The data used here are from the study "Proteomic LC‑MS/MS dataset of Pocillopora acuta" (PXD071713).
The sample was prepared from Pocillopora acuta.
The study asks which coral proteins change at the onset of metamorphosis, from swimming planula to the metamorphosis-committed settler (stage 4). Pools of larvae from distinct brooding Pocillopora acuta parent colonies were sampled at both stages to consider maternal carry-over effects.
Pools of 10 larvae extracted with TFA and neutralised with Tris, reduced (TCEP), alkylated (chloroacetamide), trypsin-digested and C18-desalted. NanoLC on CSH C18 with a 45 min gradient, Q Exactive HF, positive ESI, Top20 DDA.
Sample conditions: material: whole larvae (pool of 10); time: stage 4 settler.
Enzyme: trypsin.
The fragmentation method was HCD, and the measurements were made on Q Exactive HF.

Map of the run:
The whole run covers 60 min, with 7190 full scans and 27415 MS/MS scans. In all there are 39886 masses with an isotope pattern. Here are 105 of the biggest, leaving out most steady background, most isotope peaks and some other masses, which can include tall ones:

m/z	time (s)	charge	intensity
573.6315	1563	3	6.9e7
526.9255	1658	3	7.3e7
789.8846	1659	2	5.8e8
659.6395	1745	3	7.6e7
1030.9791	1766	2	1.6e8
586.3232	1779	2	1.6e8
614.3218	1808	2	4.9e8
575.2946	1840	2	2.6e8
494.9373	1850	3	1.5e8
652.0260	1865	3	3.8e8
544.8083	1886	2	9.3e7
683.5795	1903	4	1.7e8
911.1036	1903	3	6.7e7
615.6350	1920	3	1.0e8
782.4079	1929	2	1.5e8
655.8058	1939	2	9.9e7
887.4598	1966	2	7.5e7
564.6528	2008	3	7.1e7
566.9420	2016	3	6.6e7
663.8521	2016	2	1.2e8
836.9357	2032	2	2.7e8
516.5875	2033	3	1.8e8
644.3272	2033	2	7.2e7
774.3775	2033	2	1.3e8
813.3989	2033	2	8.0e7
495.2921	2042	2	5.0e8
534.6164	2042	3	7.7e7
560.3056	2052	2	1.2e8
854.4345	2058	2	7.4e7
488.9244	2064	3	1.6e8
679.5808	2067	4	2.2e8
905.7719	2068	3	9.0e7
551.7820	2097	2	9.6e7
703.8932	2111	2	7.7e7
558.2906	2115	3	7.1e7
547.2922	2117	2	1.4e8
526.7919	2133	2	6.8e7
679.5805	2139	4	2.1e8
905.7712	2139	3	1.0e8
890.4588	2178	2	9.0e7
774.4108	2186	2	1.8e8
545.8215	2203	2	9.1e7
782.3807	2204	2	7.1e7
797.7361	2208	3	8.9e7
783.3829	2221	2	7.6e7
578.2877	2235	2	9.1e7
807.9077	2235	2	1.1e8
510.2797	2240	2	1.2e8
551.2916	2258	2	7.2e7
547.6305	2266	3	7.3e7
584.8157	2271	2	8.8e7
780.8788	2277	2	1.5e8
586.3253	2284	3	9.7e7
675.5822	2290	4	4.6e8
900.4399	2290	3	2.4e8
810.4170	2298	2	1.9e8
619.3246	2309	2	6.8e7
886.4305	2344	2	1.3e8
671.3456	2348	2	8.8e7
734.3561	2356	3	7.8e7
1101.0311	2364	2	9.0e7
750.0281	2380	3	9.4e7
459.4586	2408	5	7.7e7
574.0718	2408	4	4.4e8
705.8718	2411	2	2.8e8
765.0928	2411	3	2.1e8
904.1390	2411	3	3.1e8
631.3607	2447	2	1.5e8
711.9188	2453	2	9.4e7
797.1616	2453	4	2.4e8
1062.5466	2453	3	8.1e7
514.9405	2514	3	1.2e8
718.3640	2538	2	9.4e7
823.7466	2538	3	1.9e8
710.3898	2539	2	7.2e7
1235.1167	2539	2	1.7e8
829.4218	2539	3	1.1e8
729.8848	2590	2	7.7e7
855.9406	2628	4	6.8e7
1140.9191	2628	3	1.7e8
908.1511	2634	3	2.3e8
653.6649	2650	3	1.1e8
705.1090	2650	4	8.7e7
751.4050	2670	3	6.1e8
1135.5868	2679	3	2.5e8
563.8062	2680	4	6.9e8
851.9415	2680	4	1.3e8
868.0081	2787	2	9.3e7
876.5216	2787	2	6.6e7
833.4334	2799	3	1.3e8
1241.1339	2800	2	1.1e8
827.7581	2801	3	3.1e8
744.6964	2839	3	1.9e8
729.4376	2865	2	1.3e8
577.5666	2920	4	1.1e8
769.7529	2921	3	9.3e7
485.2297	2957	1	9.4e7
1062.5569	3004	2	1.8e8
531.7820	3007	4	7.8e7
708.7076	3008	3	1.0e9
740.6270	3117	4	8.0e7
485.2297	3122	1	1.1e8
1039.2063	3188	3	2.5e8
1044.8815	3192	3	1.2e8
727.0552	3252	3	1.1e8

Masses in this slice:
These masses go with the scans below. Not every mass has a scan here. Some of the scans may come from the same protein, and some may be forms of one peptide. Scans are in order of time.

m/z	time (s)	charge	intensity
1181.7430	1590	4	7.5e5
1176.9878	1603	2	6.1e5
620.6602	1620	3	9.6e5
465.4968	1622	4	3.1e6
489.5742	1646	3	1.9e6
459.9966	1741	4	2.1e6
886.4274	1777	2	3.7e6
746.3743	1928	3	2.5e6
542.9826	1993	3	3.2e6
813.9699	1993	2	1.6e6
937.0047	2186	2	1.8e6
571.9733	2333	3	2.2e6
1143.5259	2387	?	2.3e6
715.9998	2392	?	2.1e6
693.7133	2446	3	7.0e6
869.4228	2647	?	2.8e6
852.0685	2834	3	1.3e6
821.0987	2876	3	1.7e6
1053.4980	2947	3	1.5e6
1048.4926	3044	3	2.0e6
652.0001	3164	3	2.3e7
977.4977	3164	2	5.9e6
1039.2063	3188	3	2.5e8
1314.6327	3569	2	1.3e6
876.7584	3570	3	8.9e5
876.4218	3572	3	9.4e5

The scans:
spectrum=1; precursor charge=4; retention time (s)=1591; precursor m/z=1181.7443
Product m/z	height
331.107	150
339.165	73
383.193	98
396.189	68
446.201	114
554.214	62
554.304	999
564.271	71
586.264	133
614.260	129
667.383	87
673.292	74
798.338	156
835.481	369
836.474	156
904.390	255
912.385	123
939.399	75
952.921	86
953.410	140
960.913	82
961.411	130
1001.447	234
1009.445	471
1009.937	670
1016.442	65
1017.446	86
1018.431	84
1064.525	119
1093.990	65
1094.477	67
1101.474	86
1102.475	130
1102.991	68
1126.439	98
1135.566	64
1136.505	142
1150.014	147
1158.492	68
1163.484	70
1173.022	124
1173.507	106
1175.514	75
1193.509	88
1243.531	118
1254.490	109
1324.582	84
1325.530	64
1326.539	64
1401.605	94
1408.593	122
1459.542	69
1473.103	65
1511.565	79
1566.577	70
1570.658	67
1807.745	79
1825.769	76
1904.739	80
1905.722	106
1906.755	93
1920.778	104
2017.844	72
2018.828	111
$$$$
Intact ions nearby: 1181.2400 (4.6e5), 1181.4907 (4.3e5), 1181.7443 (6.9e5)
Labelled peaks: nothing assigned
Suggested sequence: no confident match

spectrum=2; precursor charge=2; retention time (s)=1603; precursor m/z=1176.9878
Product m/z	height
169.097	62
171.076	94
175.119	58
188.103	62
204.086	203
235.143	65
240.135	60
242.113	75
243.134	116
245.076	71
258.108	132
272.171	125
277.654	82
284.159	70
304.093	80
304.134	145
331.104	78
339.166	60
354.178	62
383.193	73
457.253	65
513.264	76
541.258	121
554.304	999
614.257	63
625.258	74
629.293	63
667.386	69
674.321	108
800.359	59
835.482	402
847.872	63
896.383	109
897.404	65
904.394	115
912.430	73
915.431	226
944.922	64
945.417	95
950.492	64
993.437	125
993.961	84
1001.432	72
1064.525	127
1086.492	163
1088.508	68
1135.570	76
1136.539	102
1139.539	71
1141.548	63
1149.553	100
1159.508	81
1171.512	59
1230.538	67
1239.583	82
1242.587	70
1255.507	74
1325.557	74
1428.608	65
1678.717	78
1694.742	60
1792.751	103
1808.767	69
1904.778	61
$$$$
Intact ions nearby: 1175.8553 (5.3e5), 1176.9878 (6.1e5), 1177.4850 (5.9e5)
Labelled peaks: nothing assigned
Suggested sequence: unidentified

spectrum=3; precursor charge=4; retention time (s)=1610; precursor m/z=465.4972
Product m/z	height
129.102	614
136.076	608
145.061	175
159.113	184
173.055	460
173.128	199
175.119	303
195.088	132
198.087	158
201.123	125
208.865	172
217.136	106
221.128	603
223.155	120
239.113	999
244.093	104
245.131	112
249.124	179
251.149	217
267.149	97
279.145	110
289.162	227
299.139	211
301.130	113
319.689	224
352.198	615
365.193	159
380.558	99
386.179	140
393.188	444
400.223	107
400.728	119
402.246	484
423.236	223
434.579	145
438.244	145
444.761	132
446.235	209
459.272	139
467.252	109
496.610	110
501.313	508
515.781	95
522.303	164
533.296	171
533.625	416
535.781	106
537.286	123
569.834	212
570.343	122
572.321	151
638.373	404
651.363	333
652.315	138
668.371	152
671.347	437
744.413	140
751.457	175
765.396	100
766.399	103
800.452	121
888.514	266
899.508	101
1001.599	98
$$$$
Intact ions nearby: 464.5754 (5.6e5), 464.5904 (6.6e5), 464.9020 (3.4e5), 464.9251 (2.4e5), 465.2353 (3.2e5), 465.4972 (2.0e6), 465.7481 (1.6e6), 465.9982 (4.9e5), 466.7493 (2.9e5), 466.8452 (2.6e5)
Labelled peaks:
175.119 → y1
289.162 → y3
402.246 → y4
501.313 → y5
638.373 → y6
319.689 → y6^2+
751.457 → y7
888.514 → y8
444.761 → y8^2+
1001.599 → y9
569.834 → y10^2+
651.363 → y11^2+
434.579 → y11^3+
744.413 → y13^2+
496.610 → y13^3+
173.055 → b2
244.093 → b3
145.061 → a2
136.076 → Y immonium
Suggested sequence: DGAQSVYHLHIHVIGGR [secure]
Source protein: HIT domain-containing protein (pdam_00003891, A0A3M6U606, Pocillopora damicornis)

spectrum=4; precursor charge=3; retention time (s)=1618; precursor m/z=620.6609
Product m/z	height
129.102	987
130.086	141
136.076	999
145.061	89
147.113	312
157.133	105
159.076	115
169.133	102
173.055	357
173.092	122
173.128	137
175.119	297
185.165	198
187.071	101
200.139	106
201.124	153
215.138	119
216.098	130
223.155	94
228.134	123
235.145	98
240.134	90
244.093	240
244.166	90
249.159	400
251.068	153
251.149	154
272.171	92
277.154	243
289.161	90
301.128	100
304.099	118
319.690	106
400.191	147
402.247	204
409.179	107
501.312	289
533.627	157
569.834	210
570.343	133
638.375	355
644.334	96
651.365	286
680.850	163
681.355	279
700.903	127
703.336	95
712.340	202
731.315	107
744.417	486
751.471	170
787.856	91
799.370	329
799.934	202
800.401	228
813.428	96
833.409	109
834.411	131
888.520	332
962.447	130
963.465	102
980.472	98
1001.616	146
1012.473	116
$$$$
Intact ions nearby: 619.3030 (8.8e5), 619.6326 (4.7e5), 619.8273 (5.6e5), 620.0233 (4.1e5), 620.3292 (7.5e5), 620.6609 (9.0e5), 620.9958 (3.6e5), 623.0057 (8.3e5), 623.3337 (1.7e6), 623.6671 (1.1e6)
Labelled peaks:
175.119 → y1
289.161 → y3
402.247 → y4
501.312 → y5
638.375 → y6
319.690 → y6^2+
888.520 → y8
1001.616 → y9
569.834 → y10^2+
651.365 → y11^2+
700.903 → y12^2+
744.417 → y13^2+
173.055 → b2
244.093 → b3
799.934 → y14-17^2+
834.411 → b16-17^2+
145.061 → a2
216.098 → a3
223.155 → internal-HL-28
228.134 → internal-IGG
251.149 → internal-HL
301.128 → internal-YH
136.076 → Y immonium
Suggested sequence: DGAQSVYHLHIHVIGGR at M+1 [secure]
Source protein: HIT domain-containing protein (pdam_00003891, A0A3M6U606, Pocillopora damicornis)

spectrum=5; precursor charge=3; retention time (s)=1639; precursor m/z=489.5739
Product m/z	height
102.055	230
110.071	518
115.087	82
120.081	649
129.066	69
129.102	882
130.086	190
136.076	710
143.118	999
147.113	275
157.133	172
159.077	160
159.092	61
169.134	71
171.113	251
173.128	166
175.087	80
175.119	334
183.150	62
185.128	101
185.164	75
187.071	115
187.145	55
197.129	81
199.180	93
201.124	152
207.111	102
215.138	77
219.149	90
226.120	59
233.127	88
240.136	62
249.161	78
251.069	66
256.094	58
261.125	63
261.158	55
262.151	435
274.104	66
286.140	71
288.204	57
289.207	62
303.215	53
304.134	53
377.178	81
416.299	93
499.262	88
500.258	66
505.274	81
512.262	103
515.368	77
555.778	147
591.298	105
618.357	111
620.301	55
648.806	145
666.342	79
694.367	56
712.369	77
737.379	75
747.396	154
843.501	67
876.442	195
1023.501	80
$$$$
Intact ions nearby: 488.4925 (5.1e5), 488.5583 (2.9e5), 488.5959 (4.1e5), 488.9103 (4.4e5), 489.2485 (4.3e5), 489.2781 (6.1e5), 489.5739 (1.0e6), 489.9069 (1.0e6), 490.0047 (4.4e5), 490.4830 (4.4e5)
Labelled peaks:
175.119 → y1
262.151 → y2
377.178 → y3
505.274 → y4
618.357 → y5
747.396 → y6
876.442 → y7
1023.501 → y8
512.262 → y8^2+
555.778 → y9^2+
591.298 → y10^2+
648.806 → y11^2+
171.113 → b2
286.140 → b3
143.118 → a2
256.094 → internal-DAS-18
274.104 → internal-DAS
102.055 → E immonium
120.081 → F immonium
Suggested sequence: GIDASFEELKDSR [secure]
Source protein: Leucine zipper transcription factor-like protein 1 (pdam_00012661, A0A3M6U101, Pocillopora damicornis)

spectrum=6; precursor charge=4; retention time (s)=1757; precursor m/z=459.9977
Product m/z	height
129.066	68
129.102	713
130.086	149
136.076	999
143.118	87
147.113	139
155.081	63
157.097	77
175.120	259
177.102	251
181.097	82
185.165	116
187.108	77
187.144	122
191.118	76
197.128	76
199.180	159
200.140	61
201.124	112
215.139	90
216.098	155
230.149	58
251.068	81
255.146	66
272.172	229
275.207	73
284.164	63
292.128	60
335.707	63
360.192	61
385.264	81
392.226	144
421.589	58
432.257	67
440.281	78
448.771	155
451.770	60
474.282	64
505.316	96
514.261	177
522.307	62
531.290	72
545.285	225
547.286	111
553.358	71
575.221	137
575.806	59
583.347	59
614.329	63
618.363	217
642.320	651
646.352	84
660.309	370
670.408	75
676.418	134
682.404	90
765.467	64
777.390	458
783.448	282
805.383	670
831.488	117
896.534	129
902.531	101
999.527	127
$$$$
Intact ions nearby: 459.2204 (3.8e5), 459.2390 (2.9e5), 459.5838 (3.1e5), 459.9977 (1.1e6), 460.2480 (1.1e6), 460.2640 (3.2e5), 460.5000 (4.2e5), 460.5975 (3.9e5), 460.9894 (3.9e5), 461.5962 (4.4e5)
Labelled peaks:
175.120 → y1
440.281 → y3
553.358 → y4
682.404 → y5
783.448 → y6
392.226 → y6^2+
896.534 → y7
448.771 → y7^2+
505.316 → y8^2+
583.347 → y10^2+
421.589 → y11^3+
575.221 → b5
Suggested sequence: C(cam)NSVNPGVIITEIHKR [secure]
Source protein: Uncharacterized protein (pdam_00010157, A0A3M6UPC3, Pocillopora damicornis)

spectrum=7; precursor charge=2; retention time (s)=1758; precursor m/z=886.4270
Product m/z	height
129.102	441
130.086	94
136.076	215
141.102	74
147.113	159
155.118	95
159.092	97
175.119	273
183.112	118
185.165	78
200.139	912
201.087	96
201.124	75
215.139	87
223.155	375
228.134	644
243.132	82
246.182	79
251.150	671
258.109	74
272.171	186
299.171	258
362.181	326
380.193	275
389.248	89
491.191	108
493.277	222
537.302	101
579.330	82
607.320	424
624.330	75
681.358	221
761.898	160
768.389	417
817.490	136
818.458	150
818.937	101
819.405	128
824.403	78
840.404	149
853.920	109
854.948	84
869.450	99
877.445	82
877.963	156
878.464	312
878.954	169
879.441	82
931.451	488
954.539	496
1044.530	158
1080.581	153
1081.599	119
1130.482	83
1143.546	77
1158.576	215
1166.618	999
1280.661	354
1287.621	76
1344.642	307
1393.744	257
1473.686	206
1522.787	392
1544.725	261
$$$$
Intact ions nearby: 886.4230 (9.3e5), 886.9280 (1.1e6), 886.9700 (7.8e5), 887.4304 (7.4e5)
Labelled peaks:
147.113 → y1
246.182 → y2
537.302 → y5
624.330 → y6
681.358 → y7
768.389 → y8
931.451 → y9
1044.530 → y10
1158.576 → y11
1287.621 → y12
1344.642 → y13
1473.686 → y14
1544.725 → y15
228.134 → b2
299.171 → b3
129.102 → y1-18
130.086 → y1-17
200.139 → a2
258.109 → internal-AEG
136.076 → Y immonium
Suggested sequence: NIAEGENLYSGSSGFVK [secure]
Source protein: ShKT domain-containing protein (pdam_00018963, A0A3M6TMX2, Pocillopora damicornis)

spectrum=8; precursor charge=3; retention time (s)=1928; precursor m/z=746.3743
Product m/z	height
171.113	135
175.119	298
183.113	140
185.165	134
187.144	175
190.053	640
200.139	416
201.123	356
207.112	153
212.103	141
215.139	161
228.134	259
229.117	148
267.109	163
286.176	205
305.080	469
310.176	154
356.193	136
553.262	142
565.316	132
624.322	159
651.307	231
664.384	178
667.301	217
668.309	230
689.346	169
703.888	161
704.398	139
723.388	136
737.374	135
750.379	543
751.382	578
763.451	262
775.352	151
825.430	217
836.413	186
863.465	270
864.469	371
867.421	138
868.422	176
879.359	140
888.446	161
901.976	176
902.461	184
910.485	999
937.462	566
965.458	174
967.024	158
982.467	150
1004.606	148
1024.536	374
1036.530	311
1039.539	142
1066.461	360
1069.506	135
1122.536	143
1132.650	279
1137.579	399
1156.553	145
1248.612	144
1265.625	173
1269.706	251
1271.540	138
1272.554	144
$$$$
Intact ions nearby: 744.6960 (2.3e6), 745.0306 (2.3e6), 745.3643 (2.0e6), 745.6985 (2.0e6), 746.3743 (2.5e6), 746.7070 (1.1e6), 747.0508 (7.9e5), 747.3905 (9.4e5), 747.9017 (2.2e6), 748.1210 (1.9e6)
Labelled peaks:
175.119 → y1
565.316 → y4
664.384 → y5
763.451 → y6
1004.606 → y8
1132.650 → y9
1269.706 → y10
703.888 → y11^2+
825.430 → y13^2+
910.485 → y15^2+
967.024 → y16^2+
1024.536 → y17^2+
190.053 → b1
305.080 → b2
901.976 → y15-17^2+
Suggested sequence: (ac)-M(ox)DIGLNEHHQQIVVNYLR [secure]
Source protein: Leucine zipper transcription factor-like protein 1 (pdam_00012661, A0A3M6U101, Pocillopora damicornis)
Further peaks fit a co-eluting peptide: NLQTVTFDNLAEK, 2+, precursor 746.89. Ions: b2 228.134, b3 356.193, y6 689.346, y7 836.413, y8 937.462, y9 1036.530, y10 1137.579

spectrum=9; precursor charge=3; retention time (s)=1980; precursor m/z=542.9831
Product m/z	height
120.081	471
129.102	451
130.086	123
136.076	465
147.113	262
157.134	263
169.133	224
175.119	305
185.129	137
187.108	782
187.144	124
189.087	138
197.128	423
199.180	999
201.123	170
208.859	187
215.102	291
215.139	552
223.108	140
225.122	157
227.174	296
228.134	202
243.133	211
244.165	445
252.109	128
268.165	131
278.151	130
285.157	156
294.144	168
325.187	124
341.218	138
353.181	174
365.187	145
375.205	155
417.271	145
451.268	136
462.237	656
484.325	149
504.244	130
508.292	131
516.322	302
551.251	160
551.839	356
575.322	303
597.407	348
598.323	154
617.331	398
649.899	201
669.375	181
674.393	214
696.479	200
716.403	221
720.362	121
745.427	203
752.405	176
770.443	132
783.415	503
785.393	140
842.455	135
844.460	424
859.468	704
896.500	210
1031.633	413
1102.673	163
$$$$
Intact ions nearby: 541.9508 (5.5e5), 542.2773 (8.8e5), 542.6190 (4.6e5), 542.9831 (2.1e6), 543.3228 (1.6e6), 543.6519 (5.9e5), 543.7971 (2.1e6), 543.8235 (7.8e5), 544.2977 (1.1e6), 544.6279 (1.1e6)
Labelled peaks:
175.119 → y1
484.325 → y4
597.407 → y5
696.479 → y6
417.271 → y7^2+
1031.633 → y9
516.322 → y9^2+
1102.673 → y10
551.839 → y10^2+
649.899 → y12^2+
215.102 → b2
669.375 → b13-18^2+
187.108 → a2
268.165 → internal-PVA
451.268 → internal-THVL
Suggested sequence: DVNPVAPTHVLVIPR [secure]
Source protein: HIT domain-containing protein (pdam_00003891, A0A3M6U606, Pocillopora damicornis)

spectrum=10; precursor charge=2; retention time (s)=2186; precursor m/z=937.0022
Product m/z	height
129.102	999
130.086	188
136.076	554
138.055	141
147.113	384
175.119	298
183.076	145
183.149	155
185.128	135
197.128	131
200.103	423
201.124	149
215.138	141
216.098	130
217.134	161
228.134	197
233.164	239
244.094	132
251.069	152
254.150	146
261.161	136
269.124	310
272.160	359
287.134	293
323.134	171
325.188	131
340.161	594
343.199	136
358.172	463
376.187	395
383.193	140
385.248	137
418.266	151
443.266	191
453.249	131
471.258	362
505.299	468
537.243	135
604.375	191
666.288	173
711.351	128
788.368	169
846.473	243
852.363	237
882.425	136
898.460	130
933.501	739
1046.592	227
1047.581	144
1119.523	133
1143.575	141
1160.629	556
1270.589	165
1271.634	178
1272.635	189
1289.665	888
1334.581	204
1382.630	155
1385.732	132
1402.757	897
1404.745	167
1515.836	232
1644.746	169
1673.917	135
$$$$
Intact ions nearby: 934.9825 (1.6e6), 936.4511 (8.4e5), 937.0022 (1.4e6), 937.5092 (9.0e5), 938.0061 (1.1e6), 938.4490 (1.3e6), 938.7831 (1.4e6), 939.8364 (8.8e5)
Labelled peaks:
147.113 → y1
418.266 → y4
505.299 → y5
604.375 → y6
846.473 → y8
933.501 → y9
1046.592 → y10
1160.629 → y11
1289.665 → y12
1402.757 → y13
1515.836 → y14
1673.917 → y16
200.103 → b2
287.134 → b3
358.172 → b4
471.258 → b5
129.102 → y1-18
130.086 → y1-17
1272.635 → y12-17
1385.732 → y13-17
183.076 → b2-17
269.124 → b3-18
340.161 → b4-18
453.249 → b5-18
185.128 → internal-AI
201.124 → internal-LS
216.098 → internal-QS
228.134 → internal-NL
244.094 → internal-EN
254.150 → internal-SAI-18
272.160 → internal-SAI
385.248 → internal-SAII
Suggested sequence: AQSAIIENLSNQVSTAVK [secure]
Source protein: Uncharacterized protein (pdam_00017331, A0A3M6UIQ0, Pocillopora damicornis)

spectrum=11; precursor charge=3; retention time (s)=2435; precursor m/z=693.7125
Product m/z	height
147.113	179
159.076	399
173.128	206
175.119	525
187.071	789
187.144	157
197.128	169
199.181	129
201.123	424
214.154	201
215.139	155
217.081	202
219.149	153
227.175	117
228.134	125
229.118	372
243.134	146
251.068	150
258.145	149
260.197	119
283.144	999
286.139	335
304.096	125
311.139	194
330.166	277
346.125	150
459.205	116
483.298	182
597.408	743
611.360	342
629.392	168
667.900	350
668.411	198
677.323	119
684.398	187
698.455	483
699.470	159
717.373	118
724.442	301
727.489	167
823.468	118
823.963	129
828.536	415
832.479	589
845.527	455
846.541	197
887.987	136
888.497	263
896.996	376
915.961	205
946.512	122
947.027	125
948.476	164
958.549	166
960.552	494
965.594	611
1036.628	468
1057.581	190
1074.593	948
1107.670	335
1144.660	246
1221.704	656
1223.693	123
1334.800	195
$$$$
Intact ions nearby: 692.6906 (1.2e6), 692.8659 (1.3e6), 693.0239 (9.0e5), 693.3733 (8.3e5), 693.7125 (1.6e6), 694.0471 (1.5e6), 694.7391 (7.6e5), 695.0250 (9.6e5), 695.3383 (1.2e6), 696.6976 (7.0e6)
Labelled peaks:
175.119 → y1
727.489 → y6
828.536 → y7
965.594 → y8
483.298 → y8^2+
1036.628 → y9
1107.670 → y10
1221.704 → y11
611.360 → y11^2+
1334.800 → y12
667.900 → y12^2+
724.442 → y13^2+
832.479 → y15^2+
896.996 → y16^2+
187.071 → b2
286.139 → b3
823.468 → y15-18^2+
823.963 → y15-17^2+
887.987 → y16-18^2+
888.497 → y16-17^2+
159.076 → a2
258.145 → a3
199.181 → internal-LI-28
201.123 → internal-EV-28
215.139 → internal-EL-28
217.081 → internal-ES
227.175 → internal-LI
228.134 → internal-IN
229.118 → internal-EV
243.134 → internal-EL
330.166 → internal-SEL
346.125 → internal-ESE
Suggested sequence: GEVESELINAAHTNVLLLR at M+1 [secure]
Source protein: Leucine zipper transcription factor-like protein 1 (pdam_00012661, A0A3M6U101, Pocillopora damicornis)

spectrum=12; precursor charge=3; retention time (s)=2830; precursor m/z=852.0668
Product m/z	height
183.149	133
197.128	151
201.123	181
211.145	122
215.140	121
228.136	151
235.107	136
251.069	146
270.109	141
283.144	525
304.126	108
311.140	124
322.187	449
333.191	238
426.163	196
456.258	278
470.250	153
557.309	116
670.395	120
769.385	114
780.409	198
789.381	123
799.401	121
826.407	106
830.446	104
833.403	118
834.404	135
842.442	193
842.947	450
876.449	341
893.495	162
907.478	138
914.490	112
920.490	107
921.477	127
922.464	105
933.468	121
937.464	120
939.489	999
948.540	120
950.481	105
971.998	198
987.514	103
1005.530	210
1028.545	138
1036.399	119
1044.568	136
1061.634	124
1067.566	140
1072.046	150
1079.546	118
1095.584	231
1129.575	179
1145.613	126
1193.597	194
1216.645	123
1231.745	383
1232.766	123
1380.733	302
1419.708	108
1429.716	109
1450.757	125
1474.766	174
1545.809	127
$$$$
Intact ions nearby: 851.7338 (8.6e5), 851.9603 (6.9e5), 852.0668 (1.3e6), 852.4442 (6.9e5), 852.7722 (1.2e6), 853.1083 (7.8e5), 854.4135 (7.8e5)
Labelled peaks:
333.191 → y2
1044.568 → y9
1145.613 → y10
1216.645 → y11
1450.757 → y13
799.401 → y14^2+
876.449 → y16^2+
933.468 → y17^2+
311.140 → b2
426.163 → b3
283.144 → a2
Suggested sequence: FYDFDNPGFSFATGHFTAVVWK at M+1 [probable]
Source protein: ShKT domain-containing protein (pdam_00018963, A0A3M6TMX2, Pocillopora damicornis)

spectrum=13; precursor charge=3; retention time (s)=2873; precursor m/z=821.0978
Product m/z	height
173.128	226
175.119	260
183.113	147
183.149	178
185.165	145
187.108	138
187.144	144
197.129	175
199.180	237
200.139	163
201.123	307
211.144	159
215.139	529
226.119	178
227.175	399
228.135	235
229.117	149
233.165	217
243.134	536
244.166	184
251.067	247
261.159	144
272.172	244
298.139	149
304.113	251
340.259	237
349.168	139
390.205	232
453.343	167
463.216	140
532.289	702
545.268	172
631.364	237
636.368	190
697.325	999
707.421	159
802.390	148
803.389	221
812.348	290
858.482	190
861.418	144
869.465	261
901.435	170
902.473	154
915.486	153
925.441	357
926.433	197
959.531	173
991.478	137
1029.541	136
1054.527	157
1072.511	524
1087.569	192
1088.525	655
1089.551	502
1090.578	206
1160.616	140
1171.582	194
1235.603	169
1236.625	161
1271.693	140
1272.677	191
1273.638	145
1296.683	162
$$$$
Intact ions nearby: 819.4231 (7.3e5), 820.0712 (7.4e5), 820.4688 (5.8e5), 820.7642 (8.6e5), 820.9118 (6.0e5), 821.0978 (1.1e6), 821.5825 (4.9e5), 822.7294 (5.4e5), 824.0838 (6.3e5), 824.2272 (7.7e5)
Labelled peaks:
261.159 → y2
463.216 → y4
697.325 → y6
349.168 → y6^2+
812.348 → y7
925.441 → y8
1072.511 → y9
1171.582 → y10
243.134 → b2
390.205 → b3
858.482 → b7-17
1271.693 → b11-18
1272.677 → b11-17
215.139 → a2
Suggested sequence: ELFIKPFVDVTVFIDPHDSNK at M+1 [probable]
Source protein: Endothelin-converting enzyme 1 (pdam_00014362, A0A3M6TFT6, Pocillopora damicornis)

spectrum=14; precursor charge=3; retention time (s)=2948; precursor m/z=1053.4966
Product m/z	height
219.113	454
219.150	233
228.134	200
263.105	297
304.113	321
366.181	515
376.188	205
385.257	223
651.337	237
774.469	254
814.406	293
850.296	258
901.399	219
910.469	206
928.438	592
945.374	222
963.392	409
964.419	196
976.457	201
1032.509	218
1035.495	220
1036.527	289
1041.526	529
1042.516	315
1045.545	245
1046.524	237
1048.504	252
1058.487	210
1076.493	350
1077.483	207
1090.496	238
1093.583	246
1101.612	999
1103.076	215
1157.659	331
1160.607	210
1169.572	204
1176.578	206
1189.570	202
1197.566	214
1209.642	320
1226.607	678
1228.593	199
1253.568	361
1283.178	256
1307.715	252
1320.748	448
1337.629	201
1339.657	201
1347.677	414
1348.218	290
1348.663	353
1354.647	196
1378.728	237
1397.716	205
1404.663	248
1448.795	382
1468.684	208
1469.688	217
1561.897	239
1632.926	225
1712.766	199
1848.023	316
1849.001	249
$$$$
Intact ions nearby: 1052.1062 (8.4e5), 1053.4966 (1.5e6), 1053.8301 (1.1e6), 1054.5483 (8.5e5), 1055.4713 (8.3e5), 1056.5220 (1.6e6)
Labelled peaks:
651.337 → y5
814.406 → y6
928.438 → y7
1041.526 → y8
1169.572 → y9
1226.607 → y10
1354.647 → y11
1468.684 → y12
1712.766 → y14
963.392 → b8
1076.493 → b9
1189.570 → b10
1337.629 → y11-17
976.457 → y17-18^2+
945.374 → b8-18
1058.487 → b9-18
376.188 → internal-EFV
1469.688 → y12 iso1
Suggested sequence: M(ox)TEEEVDLLLSGLEDNQGQINYEEFVK [probable]
Source protein: EF-hand domain-containing protein (pdam_00015538, A0A3M6UFX6, Pocillopora damicornis)

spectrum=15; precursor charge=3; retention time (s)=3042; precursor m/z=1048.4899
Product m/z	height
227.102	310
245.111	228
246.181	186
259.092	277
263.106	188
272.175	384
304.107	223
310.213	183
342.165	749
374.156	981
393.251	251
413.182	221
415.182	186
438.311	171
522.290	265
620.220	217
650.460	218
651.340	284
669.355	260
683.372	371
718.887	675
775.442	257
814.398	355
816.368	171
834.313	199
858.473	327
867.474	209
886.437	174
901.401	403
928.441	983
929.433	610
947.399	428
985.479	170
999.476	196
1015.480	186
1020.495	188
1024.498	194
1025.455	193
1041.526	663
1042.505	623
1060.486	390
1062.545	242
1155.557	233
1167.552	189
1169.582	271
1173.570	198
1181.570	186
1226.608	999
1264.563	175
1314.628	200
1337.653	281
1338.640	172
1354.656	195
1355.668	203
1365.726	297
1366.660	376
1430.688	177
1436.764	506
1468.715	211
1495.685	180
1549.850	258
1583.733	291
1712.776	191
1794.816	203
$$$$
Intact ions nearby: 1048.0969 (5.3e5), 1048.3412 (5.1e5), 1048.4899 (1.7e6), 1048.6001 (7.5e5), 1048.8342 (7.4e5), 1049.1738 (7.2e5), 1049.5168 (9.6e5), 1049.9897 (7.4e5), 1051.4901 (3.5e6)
Labelled peaks:
246.181 → y2
393.251 → y3
522.290 → y4
651.340 → y5
814.398 → y6
928.441 → y7
1041.526 → y8
1169.582 → y9
1226.608 → y10
1354.656 → y11
1468.715 → y12
1583.733 → y13
1712.776 → y14
985.479 → y17^2+
620.220 → b5
834.313 → b7
947.399 → b8
1060.486 → b9
1173.570 → b10
1430.688 → b13
1024.498 → y8-17
1337.653 → y11-17
1155.557 → b10-18
1042.505 → precursor-17^3+
259.092 → internal-EE
415.182 → internal-GLED
1355.668 → y11 iso1
Suggested sequence: MTEEEVDLLLSGLEDNQGQINYEEFVK at M+1 [favoured]
Source protein: EF-hand domain-containing protein (pdam_00015538, A0A3M6UFX6, Pocillopora damicornis), if the peptide is right

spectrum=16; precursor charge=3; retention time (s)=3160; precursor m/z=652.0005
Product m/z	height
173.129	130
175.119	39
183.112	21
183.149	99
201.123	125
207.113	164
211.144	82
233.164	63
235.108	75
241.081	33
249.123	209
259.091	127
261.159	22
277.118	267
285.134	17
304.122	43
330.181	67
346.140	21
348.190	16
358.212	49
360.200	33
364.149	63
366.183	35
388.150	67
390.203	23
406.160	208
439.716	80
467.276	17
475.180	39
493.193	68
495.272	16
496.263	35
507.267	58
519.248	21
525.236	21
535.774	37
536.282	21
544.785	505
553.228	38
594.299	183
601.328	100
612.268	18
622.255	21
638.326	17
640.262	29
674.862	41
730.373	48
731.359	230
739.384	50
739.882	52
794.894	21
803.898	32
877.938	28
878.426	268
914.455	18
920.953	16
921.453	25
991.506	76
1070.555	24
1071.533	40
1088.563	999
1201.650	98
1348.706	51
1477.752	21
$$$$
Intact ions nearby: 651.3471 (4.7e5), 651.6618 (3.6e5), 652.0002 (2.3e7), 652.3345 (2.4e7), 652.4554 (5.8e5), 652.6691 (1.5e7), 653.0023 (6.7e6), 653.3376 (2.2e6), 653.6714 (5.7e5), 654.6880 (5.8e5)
Labelled peaks:
175.119 → y1
360.200 → y3
507.267 → y4
594.299 → y5
731.359 → y6
366.183 → y6^2+
878.426 → y7
439.716 → y7^2+
991.506 → y8
496.263 → y8^2+
1088.563 → y9
544.785 → y9^2+
1201.650 → y10
601.328 → y10^2+
1348.706 → y11
674.862 → y11^2+
1477.752 → y12
739.384 → y12^2+
803.898 → y13^2+
920.953 → y15^2+
201.123 → b2
348.190 → b3
1070.555 → y9-18
1071.533 → y9-17
535.774 → y9-18^2+
730.373 → y12-18^2+
794.894 → y13-18^2+
183.112 → b2-18
330.181 → b3-18
173.129 → a2
183.149 → internal-LP-28
207.113 → internal-SF-28
211.144 → internal-LP
233.164 → internal-FL-28
235.108 → internal-SF
241.081 → internal-EE-18
249.123 → internal-FE-28
259.091 → internal-EE
261.159 → internal-FL
277.118 → internal-FE
285.134 → internal-FH
346.140 → internal-SFE-18
358.212 → internal-FLP
364.149 → internal-SFE
388.150 → internal-FEE-18
390.203 → internal-EFL
406.160 → internal-FEE
493.193 → internal-SFEE
495.272 → internal-PIFH
519.248 → internal-EEFL
553.228 → internal-FEEF
739.882 → y12^2+ iso1
921.453 → y15^2+ iso1
Suggested sequence: ISFEEFLPIFHSFGQR [secure]
Source protein: EF-hand domain-containing protein (pdam_00015538, A0A3M6UFX6, Pocillopora damicornis)

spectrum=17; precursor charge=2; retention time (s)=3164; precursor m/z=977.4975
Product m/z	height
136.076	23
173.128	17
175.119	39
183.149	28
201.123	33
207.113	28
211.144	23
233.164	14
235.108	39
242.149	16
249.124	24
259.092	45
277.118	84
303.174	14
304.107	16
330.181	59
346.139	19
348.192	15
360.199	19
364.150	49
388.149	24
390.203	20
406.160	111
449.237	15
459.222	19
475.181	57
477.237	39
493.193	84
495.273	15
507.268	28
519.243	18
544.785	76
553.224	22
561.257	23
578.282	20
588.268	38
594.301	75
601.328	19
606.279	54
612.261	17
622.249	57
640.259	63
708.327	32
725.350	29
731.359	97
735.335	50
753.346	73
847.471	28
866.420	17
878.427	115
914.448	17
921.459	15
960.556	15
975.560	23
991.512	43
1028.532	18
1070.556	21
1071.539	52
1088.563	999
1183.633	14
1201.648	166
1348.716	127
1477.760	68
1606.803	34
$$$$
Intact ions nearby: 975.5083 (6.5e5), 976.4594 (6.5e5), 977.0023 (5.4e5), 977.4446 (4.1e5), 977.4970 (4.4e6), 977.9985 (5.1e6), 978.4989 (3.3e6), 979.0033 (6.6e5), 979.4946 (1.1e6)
The same neutral mass as scan 16, at another charge and at about the same time. Shared peaks include scan 16's y7, y8, y9, y9^2+, y10, y10^2+, y11 and y12.
Labelled peaks:
175.119 → y1
303.174 → y2
360.199 → y3
507.268 → y4
594.301 → y5
731.359 → y6
878.427 → y7
991.512 → y8
1088.563 → y9
544.785 → y9^2+
1201.648 → y10
601.328 → y10^2+
1348.716 → y11
1477.760 → y12
1606.803 → y13
201.123 → b2
348.192 → b3
477.237 → b4
606.279 → b5
753.346 → b6
1070.556 → y9-18
1071.539 → y9-17
1183.633 → y10-18
330.181 → b3-18
459.222 → b4-18
588.268 → b5-18
735.335 → b6-18
173.128 → a2
449.237 → a4
578.282 → a5
725.350 → a6
183.149 → internal-LP-28
207.113 → internal-SF-28
211.144 → internal-LP
235.108 → internal-SF
249.124 → internal-FE-28
259.092 → internal-EE
277.118 → internal-FE
346.139 → internal-SFE-18
364.150 → internal-SFE
388.149 → internal-FEE-18
390.203 → internal-EFL
406.160 → internal-FEE
493.193 → internal-SFEE
495.273 → internal-PIFH
519.243 → internal-EEFL
Suggested sequence: ISFEEFLPIFHSFGQR [secure]
Source protein: EF-hand domain-containing protein (pdam_00015538, A0A3M6UFX6, Pocillopora damicornis)

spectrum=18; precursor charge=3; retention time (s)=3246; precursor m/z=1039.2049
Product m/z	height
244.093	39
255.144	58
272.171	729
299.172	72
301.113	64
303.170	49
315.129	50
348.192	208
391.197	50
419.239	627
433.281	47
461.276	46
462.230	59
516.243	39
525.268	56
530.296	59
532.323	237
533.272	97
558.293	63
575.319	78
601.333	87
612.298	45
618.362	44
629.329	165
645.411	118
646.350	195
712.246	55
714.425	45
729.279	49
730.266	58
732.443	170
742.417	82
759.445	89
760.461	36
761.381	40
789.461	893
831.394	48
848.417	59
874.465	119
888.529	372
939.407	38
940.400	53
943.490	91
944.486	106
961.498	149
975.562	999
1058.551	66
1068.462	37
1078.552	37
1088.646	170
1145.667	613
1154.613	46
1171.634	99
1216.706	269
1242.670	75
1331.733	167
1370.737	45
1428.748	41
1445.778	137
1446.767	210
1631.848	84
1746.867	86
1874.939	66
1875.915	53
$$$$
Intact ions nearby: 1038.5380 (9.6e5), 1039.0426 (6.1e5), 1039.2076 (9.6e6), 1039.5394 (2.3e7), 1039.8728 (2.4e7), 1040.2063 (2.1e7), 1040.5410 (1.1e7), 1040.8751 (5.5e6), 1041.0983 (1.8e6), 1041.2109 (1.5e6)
Labelled peaks: nothing assigned
Suggested sequence: unidentified

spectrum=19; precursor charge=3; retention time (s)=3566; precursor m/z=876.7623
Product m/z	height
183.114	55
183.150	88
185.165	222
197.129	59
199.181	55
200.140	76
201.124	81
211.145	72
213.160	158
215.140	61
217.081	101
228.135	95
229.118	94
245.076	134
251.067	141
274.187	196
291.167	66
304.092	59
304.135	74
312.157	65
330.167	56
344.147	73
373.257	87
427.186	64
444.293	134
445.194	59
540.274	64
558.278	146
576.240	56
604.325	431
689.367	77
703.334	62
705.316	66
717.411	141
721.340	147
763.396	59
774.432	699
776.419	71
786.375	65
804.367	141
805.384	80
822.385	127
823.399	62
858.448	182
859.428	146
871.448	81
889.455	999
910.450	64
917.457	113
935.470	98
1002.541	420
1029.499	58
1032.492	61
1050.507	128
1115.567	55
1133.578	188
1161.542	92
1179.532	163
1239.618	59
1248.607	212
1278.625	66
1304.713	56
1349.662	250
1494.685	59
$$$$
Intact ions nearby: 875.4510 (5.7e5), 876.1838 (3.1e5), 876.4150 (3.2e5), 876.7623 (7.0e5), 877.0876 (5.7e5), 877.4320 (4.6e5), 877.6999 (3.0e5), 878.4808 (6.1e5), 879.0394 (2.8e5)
Labelled peaks:
274.187 → y2
373.257 → y3
444.293 → y4
604.325 → y5
717.411 → y6
774.432 → y7
889.455 → y8
1002.541 → y9
1133.578 → y10
1248.607 → y11
1349.662 → y12
213.160 → b2
558.278 → b5
721.340 → b6
822.385 → b7
935.470 → b8
1050.507 → b9
1179.532 → b10
1278.625 → b11
1494.685 → b13
871.448 → y8-18
1115.567 → y10-18
540.274 → b5-18
703.334 → b6-18
804.367 → b7-18
917.457 → b8-18
1032.492 → b9-18
1161.542 → b10-18
185.165 → a2
183.114 → internal-VT-18
197.129 → internal-TL-18
201.124 → internal-VT
215.140 → internal-TL
217.081 → internal-DT
229.118 → internal-VE
245.076 → internal-ED
312.157 → internal-TLD-18
330.167 → internal-TLD
344.147 → internal-VED
445.194 → internal-VEDT
Suggested sequence: LVEDTYTLDEVTDMLDGLC(cam)AVVR at M+1 [secure]
Source protein: Leucine zipper transcription factor-like protein 1 (pdam_00012661, A0A3M6U101, Pocillopora damicornis)

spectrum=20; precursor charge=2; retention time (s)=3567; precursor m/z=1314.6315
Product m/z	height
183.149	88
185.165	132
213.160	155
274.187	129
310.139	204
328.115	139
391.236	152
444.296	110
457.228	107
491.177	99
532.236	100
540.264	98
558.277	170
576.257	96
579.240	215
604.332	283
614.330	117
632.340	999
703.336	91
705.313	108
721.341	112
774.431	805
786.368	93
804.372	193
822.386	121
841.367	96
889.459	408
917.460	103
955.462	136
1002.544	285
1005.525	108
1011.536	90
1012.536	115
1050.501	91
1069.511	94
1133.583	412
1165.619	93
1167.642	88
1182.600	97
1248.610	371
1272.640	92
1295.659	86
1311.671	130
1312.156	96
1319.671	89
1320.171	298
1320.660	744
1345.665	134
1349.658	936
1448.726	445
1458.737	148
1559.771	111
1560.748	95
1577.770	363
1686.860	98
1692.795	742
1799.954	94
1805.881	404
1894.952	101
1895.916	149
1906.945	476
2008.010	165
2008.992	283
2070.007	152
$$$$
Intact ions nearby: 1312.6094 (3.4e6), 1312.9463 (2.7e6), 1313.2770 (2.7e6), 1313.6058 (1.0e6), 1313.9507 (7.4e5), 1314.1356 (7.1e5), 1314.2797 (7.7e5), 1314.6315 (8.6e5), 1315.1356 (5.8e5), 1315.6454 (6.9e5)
Labelled peaks:
274.187 → y2
444.296 → y4
774.431 → y7
889.459 → y8
1002.544 → y9
1133.583 → y10
1248.610 → y11
1349.658 → y12
1448.726 → y13
1577.770 → y14
1692.795 → y15
1805.881 → y16
1906.945 → y17
2070.007 → y18
213.160 → b2
457.228 → b4
558.277 → b5
721.341 → b6
822.386 → b7
1050.501 → b9
1559.771 → y14-18
1560.748 → y14-17
540.264 → b5-18
703.336 → b6-18
804.372 → b7-18
917.460 → b8-18
185.165 → a2
Suggested sequence: LVEDTYTLDEVTDMLDGLC(cam)AVVR at M+1 [secure]
Source protein: Leucine zipper transcription factor-like protein 1 (pdam_00012661, A0A3M6U101, Pocillopora damicornis)

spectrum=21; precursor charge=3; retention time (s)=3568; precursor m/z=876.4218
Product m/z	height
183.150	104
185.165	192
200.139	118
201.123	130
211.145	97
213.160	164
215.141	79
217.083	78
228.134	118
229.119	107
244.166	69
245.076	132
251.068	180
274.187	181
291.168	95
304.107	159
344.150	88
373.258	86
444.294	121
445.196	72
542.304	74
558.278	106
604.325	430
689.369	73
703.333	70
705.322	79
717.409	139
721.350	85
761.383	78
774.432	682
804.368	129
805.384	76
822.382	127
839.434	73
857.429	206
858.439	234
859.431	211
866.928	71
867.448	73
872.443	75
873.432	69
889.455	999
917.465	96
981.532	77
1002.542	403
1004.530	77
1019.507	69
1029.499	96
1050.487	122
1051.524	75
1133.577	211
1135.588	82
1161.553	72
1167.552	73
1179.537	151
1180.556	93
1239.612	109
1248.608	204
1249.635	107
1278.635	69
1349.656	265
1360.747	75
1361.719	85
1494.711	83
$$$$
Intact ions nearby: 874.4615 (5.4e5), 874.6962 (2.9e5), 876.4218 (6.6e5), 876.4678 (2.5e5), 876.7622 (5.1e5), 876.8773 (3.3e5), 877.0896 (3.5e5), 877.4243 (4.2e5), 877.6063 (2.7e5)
Labelled peaks:
274.187 → y2
373.258 → y3
444.294 → y4
604.325 → y5
717.409 → y6
774.432 → y7
889.455 → y8
1002.542 → y9
1133.577 → y10
1248.608 → y11
1349.656 → y12
213.160 → b2
558.278 → b5
721.350 → b6
822.382 → b7
1050.487 → b9
1179.537 → b10
872.443 → y8-17
703.333 → b6-18
804.368 → b7-18
917.465 → b8-18
185.165 → a2
201.123 → internal-VT
215.141 → internal-TL
217.083 → internal-DT
229.119 → internal-VE
245.076 → internal-ED
445.196 → internal-VEDT
Suggested sequence: LVEDTYTLDEVTDMLDGLC(cam)AVVR [secure]
Source protein: Leucine zipper transcription factor-like protein 1 (pdam_00012661, A0A3M6U101, Pocillopora damicornis)

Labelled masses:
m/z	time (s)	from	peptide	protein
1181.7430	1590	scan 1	unassigned	-
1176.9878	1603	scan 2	unassigned	-
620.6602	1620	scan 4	DGAQSVYHLHIHVIGGR at M+1	HIT domain-containing protein (A0A3M6U606)
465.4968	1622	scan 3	DGAQSVYHLHIHVIGGR	HIT domain-containing protein (A0A3M6U606)
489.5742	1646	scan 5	GIDASFEELKDSR	Leucine zipper transcription factor-like protein 1 (A0A3M6U101)
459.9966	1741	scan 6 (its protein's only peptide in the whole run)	C(cam)NSVNPGVIITEIHKR	Uncharacterized protein (A0A3M6UPC3) (rests on one peptide)
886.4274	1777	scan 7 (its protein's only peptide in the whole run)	NIAEGENLYSGSSGFVK	ShKT domain-containing protein (A0A3M6TMX2) (rests on one peptide)
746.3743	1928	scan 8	(ac)-M(ox)DIGLNEHHQQIVVNYLR	Leucine zipper transcription factor-like protein 1 (A0A3M6U101)
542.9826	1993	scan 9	DVNPVAPTHVLVIPR	HIT domain-containing protein (A0A3M6U606)
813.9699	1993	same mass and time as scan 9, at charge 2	DVNPVAPTHVLVIPR	HIT domain-containing protein (A0A3M6U606)
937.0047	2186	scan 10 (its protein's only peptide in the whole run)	AQSAIIENLSNQVSTAVK	Uncharacterized protein (A0A3M6UIQ0) (rests on one peptide)
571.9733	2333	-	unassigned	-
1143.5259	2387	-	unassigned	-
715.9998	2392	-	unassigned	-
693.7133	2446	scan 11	GEVESELINAAHTNVLLLR at M+1	Leucine zipper transcription factor-like protein 1 (A0A3M6U101)
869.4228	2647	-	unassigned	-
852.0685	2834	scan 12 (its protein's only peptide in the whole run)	FYDFDNPGFSFATGHFTAVVWK at M+1	ShKT domain-containing protein (A0A3M6TMX2) (rests on one peptide)
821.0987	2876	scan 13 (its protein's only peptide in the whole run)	ELFIKPFVDVTVFIDPHDSNK at M+1	Endothelin-converting enzyme 1 (A0A3M6TFT6) (rests on one peptide)
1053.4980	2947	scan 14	M(ox)TEEEVDLLLSGLEDNQGQINYEEFVK	EF-hand domain-containing protein (A0A3M6UFX6)
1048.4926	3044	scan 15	MTEEEVDLLLSGLEDNQGQINYEEFVK at M+1 (uncertain)	EF-hand domain-containing protein (A0A3M6UFX6), if the peptide is right
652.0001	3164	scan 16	ISFEEFLPIFHSFGQR	EF-hand domain-containing protein (A0A3M6UFX6)
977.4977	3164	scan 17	ISFEEFLPIFHSFGQR	EF-hand domain-containing protein (A0A3M6UFX6)
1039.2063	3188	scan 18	unassigned	-
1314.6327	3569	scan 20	LVEDTYTLDEVTDMLDGLC(cam)AVVR at M+1	Leucine zipper transcription factor-like protein 1 (A0A3M6U101)
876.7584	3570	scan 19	LVEDTYTLDEVTDMLDGLC(cam)AVVR at M+1	Leucine zipper transcription factor-like protein 1 (A0A3M6U101)
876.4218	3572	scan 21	LVEDTYTLDEVTDMLDGLC(cam)AVVR	Leucine zipper transcription factor-like protein 1 (A0A3M6U101)

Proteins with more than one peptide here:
- Scans 3, 4 and 9: 2 peptides of HIT domain-containing protein (pdam_00003891, A0A3M6U606, Pocillopora damicornis). These scans cover residues 89-103 and 150-166 of its 173 residues.
- Scans 5, 8, 11, 19, 20 and 21: 4 peptides of Leucine zipper transcription factor-like protein 1 (pdam_00012661, A0A3M6U101, Pocillopora damicornis). These scans cover residues 1-18 and 30-84 of its 303 residues.
- Scans 7 and 12: 2 peptides of ShKT domain-containing protein (pdam_00018963, A0A3M6TMX2, Pocillopora damicornis). These scans cover residues 181-197 and 212-233 of its 279 residues.
- Scans 14, 16 and 17: 2 peptides of EF-hand domain-containing protein (pdam_00015538, A0A3M6UFX6, Pocillopora damicornis). These scans cover residues 47-62 and 103-129 of its 134 residues. Scan 15 may belong here too.